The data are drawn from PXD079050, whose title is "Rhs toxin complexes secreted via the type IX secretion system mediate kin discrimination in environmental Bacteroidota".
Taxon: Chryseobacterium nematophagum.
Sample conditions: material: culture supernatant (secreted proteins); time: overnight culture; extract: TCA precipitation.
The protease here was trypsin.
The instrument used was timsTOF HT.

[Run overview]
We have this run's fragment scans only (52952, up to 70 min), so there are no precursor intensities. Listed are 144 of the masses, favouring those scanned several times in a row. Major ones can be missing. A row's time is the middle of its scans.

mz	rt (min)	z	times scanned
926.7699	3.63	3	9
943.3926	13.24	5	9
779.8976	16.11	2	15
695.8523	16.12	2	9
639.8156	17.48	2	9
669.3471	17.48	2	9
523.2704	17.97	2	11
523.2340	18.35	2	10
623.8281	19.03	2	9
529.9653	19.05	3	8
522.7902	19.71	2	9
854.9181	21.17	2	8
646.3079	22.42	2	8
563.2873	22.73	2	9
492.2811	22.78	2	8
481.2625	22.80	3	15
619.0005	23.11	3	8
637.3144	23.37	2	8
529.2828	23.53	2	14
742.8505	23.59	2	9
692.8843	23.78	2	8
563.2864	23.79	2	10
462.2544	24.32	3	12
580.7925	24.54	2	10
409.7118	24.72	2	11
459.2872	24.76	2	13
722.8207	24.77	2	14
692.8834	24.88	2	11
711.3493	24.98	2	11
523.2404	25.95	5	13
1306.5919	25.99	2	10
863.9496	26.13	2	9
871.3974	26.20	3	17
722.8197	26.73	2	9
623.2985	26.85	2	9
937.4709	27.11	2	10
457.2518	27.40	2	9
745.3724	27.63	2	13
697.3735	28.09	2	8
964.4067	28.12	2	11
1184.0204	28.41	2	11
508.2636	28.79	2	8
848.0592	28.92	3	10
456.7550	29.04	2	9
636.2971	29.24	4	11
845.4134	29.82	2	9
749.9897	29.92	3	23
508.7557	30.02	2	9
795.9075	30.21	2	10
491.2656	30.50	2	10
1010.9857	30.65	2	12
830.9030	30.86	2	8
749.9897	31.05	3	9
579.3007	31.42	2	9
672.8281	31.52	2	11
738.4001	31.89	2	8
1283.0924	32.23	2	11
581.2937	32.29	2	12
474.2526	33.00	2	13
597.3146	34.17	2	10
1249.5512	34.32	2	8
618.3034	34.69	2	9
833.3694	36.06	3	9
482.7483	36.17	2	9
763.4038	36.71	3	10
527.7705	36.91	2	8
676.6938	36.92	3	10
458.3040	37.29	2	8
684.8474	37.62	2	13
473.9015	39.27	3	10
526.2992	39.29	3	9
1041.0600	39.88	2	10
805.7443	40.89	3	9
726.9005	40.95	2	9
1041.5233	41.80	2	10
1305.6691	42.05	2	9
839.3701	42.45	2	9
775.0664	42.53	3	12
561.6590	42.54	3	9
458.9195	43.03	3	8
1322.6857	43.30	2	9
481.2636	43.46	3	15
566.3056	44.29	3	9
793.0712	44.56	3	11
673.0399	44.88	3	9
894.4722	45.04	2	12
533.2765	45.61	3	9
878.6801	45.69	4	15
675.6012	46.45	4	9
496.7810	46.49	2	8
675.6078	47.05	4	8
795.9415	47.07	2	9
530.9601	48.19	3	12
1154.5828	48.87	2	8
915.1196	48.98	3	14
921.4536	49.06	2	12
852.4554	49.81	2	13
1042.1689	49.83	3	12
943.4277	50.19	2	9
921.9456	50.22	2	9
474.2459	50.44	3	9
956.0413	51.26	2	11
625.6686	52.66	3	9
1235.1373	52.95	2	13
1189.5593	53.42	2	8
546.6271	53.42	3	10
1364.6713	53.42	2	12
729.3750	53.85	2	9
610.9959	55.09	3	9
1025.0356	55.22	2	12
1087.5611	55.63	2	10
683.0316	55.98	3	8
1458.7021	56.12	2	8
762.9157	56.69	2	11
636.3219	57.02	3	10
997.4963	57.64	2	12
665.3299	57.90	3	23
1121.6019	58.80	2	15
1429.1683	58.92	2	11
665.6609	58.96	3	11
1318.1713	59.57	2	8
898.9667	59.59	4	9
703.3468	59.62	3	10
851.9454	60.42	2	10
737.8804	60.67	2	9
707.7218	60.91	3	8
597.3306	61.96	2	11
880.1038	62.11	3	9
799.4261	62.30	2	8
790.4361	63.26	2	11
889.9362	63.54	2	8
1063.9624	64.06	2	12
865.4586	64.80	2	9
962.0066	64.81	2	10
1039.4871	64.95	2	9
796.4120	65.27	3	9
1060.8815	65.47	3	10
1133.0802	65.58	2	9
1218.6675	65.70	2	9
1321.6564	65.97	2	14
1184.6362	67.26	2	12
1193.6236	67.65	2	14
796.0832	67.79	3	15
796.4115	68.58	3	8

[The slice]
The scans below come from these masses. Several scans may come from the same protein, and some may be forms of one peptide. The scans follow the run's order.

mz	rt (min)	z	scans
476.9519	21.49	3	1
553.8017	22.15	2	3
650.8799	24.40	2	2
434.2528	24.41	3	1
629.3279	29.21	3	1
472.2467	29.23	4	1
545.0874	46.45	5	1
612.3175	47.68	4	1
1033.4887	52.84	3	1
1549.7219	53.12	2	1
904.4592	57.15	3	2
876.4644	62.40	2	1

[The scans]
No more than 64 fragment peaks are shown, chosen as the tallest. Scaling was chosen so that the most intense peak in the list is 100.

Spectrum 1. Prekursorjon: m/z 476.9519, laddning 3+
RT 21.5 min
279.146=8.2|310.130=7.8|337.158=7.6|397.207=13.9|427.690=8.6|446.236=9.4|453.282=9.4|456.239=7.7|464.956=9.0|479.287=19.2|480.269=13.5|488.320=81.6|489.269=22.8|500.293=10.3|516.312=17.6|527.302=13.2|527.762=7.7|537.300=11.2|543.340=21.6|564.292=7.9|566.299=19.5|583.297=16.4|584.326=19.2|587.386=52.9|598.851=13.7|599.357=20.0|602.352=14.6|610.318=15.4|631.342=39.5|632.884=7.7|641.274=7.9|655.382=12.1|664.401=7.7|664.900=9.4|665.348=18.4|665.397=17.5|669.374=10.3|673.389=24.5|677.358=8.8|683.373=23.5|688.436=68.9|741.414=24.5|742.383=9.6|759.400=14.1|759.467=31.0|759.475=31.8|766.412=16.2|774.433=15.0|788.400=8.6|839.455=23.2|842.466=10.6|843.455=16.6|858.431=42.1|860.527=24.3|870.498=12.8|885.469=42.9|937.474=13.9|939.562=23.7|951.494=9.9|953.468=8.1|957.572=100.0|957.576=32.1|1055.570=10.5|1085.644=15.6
Fragment ions: y9^2 = 479.287, y4 = 488.320, y10^2 = 543.340, y5 = 587.386, y11-H2O^2 = 598.851, y11-NH3^2 = 599.357, y12^2 = 664.401, y12^2 13C = 664.900, y6 = 688.436, b7 = 741.414, y7 = 759.475, b8 = 842.466, y8 = 860.527, y9-H2O = 939.562, y9 = 957.572, b10 = 1055.570
Call: TLEKPTATVNVKK (very high)

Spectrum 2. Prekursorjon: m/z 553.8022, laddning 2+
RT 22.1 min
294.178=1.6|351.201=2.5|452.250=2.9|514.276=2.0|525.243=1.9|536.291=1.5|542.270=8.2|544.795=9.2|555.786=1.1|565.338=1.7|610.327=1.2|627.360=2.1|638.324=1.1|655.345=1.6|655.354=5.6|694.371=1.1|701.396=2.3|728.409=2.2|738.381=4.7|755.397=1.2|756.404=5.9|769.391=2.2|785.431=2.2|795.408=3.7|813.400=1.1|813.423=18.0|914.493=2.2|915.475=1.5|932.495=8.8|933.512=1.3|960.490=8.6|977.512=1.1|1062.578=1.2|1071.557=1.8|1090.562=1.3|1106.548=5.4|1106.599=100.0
Fragment ions: y2 = 294.178, y3 = 351.201, y4 = 452.250, a4 = 514.276, b4-NH3 = 525.243, b4 = 542.270, p-H2O^2 = 544.795, y5 = 565.338, a5 = 627.360, b5-NH3 = 638.324, b5 = 655.354, y6 = 694.371, a6 = 728.409, b6-H2O = 738.381, b6 = 756.404, a7 = 785.431, b7-H2O = 795.408, b7 = 813.423, a8 = 932.495, b8 = 960.490, p = 1106.599
Call: QRQEITGFK (very high)

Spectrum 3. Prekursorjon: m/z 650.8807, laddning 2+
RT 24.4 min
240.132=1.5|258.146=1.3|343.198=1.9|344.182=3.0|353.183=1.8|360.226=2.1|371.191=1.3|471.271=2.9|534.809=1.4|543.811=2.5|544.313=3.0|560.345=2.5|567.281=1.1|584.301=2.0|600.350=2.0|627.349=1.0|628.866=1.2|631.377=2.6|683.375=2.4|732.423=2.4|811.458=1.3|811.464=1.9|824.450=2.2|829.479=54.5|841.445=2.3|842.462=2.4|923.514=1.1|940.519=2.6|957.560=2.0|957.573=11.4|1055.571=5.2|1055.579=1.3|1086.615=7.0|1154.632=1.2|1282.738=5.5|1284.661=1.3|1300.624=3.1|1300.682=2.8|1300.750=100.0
Relative to scan 1, this peptide measures about 128.09 Da lighter. Shared peaks include that scan's b8 and b10. Shifted by that mass: that scan's y4 to 360.226 (y3 here), y6 to 560.345 (y5 here), y7 to 631.377 (y6 here), y8 to 732.423 (y7 here), y9 to 829.479 (y8 here).
Fragment ions: internal-EK-H2O = 240.132, internal-EK = 258.146, y3-NH3 = 343.198, b3 = 344.182, y3 = 360.226, internal-PTAT = 371.191, b9^2 = 471.271, y10-H2O^2 = 534.809, y10^2 = 543.811, y10^2 13C = 544.313, y5 = 560.345, internal-PTATVN = 584.301, y11^2 = 600.350, y6 = 631.377, y7 = 732.423, y8-H2O = 811.464, b8-H2O = 824.450, y8 = 829.479, b8 = 842.462, b9-H2O = 923.514, y9 = 957.573, b10 = 1055.571, y10 = 1086.615, b11 = 1154.632, p = 1300.750
Call: TLEKPTATVNVK (very high)

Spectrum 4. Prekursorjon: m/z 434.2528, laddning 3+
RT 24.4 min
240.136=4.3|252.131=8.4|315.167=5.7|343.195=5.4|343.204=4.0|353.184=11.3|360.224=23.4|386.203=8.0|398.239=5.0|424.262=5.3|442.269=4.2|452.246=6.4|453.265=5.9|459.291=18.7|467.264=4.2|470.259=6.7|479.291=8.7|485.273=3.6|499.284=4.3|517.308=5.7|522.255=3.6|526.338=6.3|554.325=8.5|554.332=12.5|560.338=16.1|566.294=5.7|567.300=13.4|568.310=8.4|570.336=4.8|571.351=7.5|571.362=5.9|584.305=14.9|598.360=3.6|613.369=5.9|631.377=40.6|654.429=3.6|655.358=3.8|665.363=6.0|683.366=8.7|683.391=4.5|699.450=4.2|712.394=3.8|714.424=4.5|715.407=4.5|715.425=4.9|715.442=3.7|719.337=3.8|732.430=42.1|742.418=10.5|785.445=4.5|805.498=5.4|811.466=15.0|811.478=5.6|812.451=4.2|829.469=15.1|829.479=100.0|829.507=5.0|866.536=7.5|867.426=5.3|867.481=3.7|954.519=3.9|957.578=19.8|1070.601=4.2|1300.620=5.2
The same neutral mass as scan 3, at another charge and at about the same time. Recurring here: scan 3's y3, y5, y6, y7, y8 and y9.
Fragment ions: internal-TVN = 315.167, y3-NH3 = 343.195, y3 = 360.224, internal-ATVN = 386.203, internal-KPTA = 398.239, y4-NH3 = 442.269, y4 = 459.291, internal-PTATV = 470.259, y9^2 = 479.291, y5 = 560.338, internal-PTATVN = 584.305, y6-H2O = 613.369, y6 = 631.377, y7-H2O = 714.424, y7-NH3 = 715.407, y7 = 732.430, y8-H2O = 811.466, y8-NH3 = 812.451, y8 = 829.479, y9 = 957.578
Call: TLEKPTATVNVK (very high)

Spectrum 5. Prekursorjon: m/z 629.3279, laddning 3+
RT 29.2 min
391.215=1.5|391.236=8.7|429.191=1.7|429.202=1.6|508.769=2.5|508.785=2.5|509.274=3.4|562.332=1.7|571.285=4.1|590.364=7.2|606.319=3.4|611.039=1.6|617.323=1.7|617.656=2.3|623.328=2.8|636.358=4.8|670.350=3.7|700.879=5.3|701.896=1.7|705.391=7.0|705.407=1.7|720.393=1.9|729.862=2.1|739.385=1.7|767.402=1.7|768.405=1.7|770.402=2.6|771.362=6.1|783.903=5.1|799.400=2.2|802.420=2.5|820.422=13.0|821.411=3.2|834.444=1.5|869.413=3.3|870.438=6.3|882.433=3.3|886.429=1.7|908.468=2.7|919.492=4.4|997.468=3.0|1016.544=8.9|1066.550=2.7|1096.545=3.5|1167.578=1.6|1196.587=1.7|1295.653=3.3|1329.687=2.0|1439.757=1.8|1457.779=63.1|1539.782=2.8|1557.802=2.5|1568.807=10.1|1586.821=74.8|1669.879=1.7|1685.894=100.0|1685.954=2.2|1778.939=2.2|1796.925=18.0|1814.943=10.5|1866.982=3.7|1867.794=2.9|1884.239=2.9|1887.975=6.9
Fragment ions: y3 = 391.236, b4 = 429.202, y9^2 = 508.769, y5 = 590.364, p-H2O^3 = 623.328, y11^2 = 636.358, y12^2 = 700.879, y6 = 705.391, y13-H2O^2 = 720.393, b7 = 771.362, y7-H2O = 802.420, y7 = 820.422, y15-H2O^2 = 834.444, b8 = 870.438, y8 = 919.492, y9 = 1016.544, b10 = 1066.550, y13-H2O = 1439.757, y13 = 1457.779, y14-H2O = 1568.807, y14 = 1586.821, y15 = 1685.894, y16-H2O = 1796.925, y16 = 1814.943
Call: AEVEGERVPVDDAKPFK (very high)

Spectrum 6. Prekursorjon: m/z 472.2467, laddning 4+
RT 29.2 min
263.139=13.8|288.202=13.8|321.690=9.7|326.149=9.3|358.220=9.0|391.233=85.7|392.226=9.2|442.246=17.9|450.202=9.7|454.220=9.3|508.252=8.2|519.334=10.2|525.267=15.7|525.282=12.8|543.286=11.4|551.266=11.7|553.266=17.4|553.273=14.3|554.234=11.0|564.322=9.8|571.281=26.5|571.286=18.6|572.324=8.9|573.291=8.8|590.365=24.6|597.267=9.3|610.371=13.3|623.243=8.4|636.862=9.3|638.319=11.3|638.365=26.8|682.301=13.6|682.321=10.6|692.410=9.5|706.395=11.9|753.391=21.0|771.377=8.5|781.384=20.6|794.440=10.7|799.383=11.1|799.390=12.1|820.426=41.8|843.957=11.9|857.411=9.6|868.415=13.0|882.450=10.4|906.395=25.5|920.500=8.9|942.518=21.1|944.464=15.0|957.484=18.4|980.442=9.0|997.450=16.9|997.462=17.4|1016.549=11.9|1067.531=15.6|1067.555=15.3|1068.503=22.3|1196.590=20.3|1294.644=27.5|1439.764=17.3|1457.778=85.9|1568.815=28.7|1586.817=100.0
Same neutral mass as scan 5, in a different charge state and at about the same time. The peaks in common include that scan's b7, y3, y5, y7, y9, y13 and y14.
Fragment ions: y3 = 391.233, internal-GERV = 442.246, y4 = 519.334, b10-NH3^2 = 525.267, y5 = 590.365, b7 = 771.377, y7 = 820.426, y9 = 1016.549, y13-H2O = 1439.764, y13 = 1457.778, y14-H2O = 1568.815, y14 = 1586.817
Call: AEVEGERVPVDDAKPFK (very high)

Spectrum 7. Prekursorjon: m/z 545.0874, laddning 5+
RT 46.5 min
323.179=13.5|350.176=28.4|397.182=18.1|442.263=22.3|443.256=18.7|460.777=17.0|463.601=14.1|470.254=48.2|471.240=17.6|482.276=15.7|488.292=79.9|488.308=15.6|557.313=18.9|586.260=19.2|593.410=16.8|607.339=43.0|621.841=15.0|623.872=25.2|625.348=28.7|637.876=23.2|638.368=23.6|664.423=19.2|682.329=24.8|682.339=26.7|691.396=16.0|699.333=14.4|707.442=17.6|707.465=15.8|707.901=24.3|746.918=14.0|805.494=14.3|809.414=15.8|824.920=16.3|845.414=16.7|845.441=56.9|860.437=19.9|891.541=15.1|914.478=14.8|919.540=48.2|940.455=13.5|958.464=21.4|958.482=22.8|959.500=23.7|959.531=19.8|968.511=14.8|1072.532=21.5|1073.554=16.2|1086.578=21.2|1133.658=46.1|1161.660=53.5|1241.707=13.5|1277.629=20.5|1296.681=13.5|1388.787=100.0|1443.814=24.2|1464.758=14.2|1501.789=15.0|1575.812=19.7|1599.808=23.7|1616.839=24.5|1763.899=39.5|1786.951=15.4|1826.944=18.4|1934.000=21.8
Fragment ions: b12^3 = 463.601, b4 = 470.254, internal-LGYH = 471.240, internal-PDLR = 482.276, y4 = 488.292, y5 = 625.348, b11^2 = 637.876, b6 = 682.329, y7 = 845.441, y9 = 1073.554, a10 = 1133.658, b10 = 1161.660, b12 = 1388.787, b15 = 1763.899, b17 = 1934.000
Call: FKGHPDLRPILNMEDLGYHPMLK (very high)

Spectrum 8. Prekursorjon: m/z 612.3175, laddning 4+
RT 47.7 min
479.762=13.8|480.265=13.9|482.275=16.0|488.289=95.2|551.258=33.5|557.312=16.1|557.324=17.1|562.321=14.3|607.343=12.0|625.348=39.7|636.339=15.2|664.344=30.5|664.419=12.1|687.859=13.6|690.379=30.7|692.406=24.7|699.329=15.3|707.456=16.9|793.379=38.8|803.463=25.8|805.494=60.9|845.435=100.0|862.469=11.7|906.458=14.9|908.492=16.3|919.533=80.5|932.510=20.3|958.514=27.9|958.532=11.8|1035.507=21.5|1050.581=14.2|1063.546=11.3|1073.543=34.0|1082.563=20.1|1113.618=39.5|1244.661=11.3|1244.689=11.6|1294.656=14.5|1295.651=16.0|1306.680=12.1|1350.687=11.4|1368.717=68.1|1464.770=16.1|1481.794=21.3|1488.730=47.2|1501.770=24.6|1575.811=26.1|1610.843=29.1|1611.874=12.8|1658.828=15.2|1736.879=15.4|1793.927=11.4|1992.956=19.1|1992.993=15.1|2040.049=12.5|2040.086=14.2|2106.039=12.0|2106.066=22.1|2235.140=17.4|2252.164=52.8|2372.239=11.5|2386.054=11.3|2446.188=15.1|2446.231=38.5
Relative to scan 7, the neutral mass is about 275.16 Da lighter. Recurring here: that scan's y4, y5, y7 and y9. Moved by the same mass: that scan's b12 to 1113.618 (b10 here), b15 to 1488.730 (b13 here), b17 to 1658.828 (b15 here).
Fragment ions: y8^2 = 479.762, y8^2 13C = 480.265, internal-PDLR = 482.275, y4 = 488.289, b10^2 = 557.312, y5 = 625.348, internal-PDLRPI = 692.406, y7 = 845.435, y8 = 958.514, y9 = 1073.543, b10 = 1113.618, b11 = 1244.661, b13 = 1488.730, b15 = 1658.828, y17 = 2040.086, y19-NH3 = 2235.140, y19 = 2252.164, p = 2446.231
Call: GHPDLRPILNMEDLGYHPMLK (very high)

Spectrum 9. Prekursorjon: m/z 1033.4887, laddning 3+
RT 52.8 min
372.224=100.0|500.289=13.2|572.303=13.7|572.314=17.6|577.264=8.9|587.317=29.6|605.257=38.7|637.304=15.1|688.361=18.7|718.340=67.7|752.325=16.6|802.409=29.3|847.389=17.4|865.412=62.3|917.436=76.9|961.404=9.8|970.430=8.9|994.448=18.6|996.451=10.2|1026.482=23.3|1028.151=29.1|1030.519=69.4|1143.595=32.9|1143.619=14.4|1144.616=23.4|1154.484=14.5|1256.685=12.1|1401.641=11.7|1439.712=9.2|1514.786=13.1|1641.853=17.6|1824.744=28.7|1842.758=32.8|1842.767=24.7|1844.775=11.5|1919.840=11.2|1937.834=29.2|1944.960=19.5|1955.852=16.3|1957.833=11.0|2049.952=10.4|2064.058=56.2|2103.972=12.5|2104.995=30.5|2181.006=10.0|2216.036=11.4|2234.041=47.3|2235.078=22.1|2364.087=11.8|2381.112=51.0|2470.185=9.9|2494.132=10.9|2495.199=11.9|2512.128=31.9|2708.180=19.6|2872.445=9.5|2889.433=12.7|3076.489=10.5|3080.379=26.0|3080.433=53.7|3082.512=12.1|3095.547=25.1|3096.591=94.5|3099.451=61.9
Fragment ions: y4 = 372.224, y5 = 500.289, y11^2 = 572.303, a5 = 577.264, y6 = 587.317, b5 = 605.257, y7 = 688.361, b6 = 718.340, y8 = 802.409, b7-H2O = 847.389, b7 = 865.412, y9 = 917.436, b8 = 994.448, y10 = 1030.519, y11 = 1143.595, b9 = 1154.484, y12 = 1256.685, y15 = 1514.786, b16-H2O = 1824.744, b16 = 1842.758, b17-H2O = 1937.834, y19 = 1944.960, b17 = 1955.852, y20 = 2104.995, y21-H2O = 2216.036, y21 = 2234.041, y22-NH3 = 2364.087, y22 = 2381.112, b22-H2O = 2494.132, b22 = 2512.128
Call: INDDFLFEC[Carbamidomethyl]TNSQGNSILLDNTSQPGAK (very high)

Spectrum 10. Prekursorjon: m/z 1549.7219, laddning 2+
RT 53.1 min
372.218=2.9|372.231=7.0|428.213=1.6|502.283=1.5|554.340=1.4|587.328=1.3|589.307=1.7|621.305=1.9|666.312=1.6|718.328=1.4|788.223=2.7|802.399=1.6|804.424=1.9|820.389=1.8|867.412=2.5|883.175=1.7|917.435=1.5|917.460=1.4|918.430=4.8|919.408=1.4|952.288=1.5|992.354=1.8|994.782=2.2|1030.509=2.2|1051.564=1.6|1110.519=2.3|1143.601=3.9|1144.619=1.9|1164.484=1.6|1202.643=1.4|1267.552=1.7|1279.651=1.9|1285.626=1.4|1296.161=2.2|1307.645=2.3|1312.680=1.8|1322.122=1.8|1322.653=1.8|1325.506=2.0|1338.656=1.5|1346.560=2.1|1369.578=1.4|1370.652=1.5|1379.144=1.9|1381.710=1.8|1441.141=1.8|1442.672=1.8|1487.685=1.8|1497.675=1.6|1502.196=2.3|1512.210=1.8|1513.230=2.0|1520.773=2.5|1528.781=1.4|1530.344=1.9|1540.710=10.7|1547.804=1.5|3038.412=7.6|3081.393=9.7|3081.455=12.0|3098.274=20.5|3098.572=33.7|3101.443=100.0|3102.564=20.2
The same neutral mass as scan 9, in a different charge state and at about the same time. Shared peaks include that scan's b6, y4, y8, y9, y10 and y11.
Fragment ions: y4 = 372.218, b6 = 718.328, y8 = 802.399, y9 = 917.435, y10 = 1030.509, y11 = 1143.601, b11 = 1369.578, p-H2O^2 = 1540.710
Call: INDDFLFEC[Carbamidomethyl]TNSQGNSILLDNTSQPGAK (high)

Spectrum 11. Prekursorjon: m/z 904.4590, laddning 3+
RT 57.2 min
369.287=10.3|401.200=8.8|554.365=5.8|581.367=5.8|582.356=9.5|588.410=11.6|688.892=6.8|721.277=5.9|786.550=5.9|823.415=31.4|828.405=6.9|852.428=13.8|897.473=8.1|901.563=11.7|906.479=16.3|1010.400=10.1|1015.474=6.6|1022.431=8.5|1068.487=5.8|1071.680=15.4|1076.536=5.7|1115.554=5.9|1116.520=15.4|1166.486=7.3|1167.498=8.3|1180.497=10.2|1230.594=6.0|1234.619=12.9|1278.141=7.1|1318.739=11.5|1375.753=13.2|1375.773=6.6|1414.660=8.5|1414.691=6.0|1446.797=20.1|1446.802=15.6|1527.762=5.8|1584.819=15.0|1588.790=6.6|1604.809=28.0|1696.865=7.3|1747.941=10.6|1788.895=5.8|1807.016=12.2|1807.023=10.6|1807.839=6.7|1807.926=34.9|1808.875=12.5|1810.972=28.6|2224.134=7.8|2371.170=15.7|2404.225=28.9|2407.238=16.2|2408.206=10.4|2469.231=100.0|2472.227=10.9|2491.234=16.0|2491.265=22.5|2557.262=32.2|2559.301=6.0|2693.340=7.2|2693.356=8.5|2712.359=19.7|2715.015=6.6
Fragment ions: y5 = 588.410, y7 = 786.550, y23^3 = 823.415, y24^3 = 852.428, y8 = 901.563, y10 = 1071.680, b11 = 1166.486, b11 13C = 1167.498, y23^2 = 1234.619, y24^2 = 1278.141, y12 = 1318.739, y13 = 1375.753, y14 = 1446.797, y17 = 1747.941, y21 = 2224.134, y22 = 2371.170, y23-CH4SO = 2404.225, y24-CH4SO = 2491.265
Call: GVSPM[Oxidation]ESM[Oxidation]LMAVAGC[Carbamidomethyl]SGIDVVSILKK (moderate); GVSPM[Oxidation]ESMLM[Oxidation]AVAGC[Carbamidomethyl]SGIDVVSILKK (very low); GVSPMESM[Oxidation]LM[Oxidation]AVAGC[Carbamidomethyl]SGIDVVSILKK (very low)
These differ only in where the modification sits.

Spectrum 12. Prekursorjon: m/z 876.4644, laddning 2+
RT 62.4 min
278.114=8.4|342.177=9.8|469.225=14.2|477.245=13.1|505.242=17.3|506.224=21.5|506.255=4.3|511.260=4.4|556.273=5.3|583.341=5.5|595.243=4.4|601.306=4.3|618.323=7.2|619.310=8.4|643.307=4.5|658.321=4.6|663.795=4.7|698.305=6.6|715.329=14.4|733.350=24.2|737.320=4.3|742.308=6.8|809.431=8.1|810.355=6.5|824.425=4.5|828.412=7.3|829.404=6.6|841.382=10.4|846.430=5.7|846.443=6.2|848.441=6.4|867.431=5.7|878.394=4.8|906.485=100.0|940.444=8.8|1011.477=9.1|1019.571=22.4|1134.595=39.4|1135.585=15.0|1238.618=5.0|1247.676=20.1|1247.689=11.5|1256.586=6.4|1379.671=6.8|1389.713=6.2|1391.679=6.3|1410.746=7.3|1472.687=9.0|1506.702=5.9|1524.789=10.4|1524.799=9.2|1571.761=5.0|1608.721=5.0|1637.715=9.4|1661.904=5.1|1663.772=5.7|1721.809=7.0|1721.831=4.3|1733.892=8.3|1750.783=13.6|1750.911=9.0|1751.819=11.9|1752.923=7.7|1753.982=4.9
Fragment ions: internal-NY = 278.114, b3 = 342.177, y3 = 469.225, a4 = 477.245, b4 = 505.242, internal-NYLD = 506.224, b5-NH3 = 601.306, b5 = 618.323, b6 = 733.350, y6 = 809.431, b7-H2O = 828.412, b7-NH3 = 829.404, b7 = 846.430, y7 = 906.485, y8 = 1019.571, y9 = 1134.595, y10 = 1247.676, y11 = 1410.746, y12 = 1524.789
Call: NINYLDLPINIMYR (very high)

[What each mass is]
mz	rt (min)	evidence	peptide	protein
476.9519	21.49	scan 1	TLEKPTATVNVKK	PorT family protein (A0A3M7L945)
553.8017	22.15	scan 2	QRQEITGFK	OsmC family peroxiredoxin (A0A3M7LFE2)
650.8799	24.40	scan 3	TLEKPTATVNVK	PorT family protein (A0A3M7L945)
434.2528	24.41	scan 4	TLEKPTATVNVK	PorT family protein (A0A3M7L945)
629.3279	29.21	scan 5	AEVEGERVPVDDAKPFK	OsmC family peroxiredoxin (A0A3M7LFE2)
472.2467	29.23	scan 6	AEVEGERVPVDDAKPFK	OsmC family peroxiredoxin (A0A3M7LFE2)
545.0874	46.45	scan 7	FKGHPDLRPILNMEDLGYHPMLK	NADH-quinone oxidoreductase (A0A3M7LC70)
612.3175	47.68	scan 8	GHPDLRPILNMEDLGYHPMLK	NADH-quinone oxidoreductase (A0A3M7LC70)
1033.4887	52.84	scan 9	INDDFLFEC[Carbamidomethyl]TNSQGNSILLDNTSQPGAK	OsmC family peroxiredoxin (A0A3M7LFE2)
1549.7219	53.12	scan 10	INDDFLFEC[Carbamidomethyl]TNSQGNSILLDNTSQPGAK	OsmC family peroxiredoxin (A0A3M7LFE2)
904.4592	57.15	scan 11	GVSPM[Oxidation]ESM[Oxidation]LMAVAGC[Carbamidomethyl]SGIDVVSILKK (site uncertain)	OsmC family peroxiredoxin (A0A3M7LFE2)
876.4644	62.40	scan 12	NINYLDLPINIMYR	PorT family protein (A0A3M7L945)

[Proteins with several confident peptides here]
- Scans 1, 3, 4 and 12: 3 peptides of PorT family protein (D1632_14215, A0A3M7L945). These scans cover residues 78-104 of its 218 residues.
- Scans 2, 5, 6, 9, 10 and 11: 4 peptides of OsmC family peroxiredoxin (D1632_04230, A0A3M7LFE2). These scans cover residues 8-87 of its 139 residues.
- Scans 7 and 8: 2 peptides of NADH-quinone oxidoreductase (D1631_05245, A0A3M7LC70). These scans cover residues 123-145 of its 164 residues.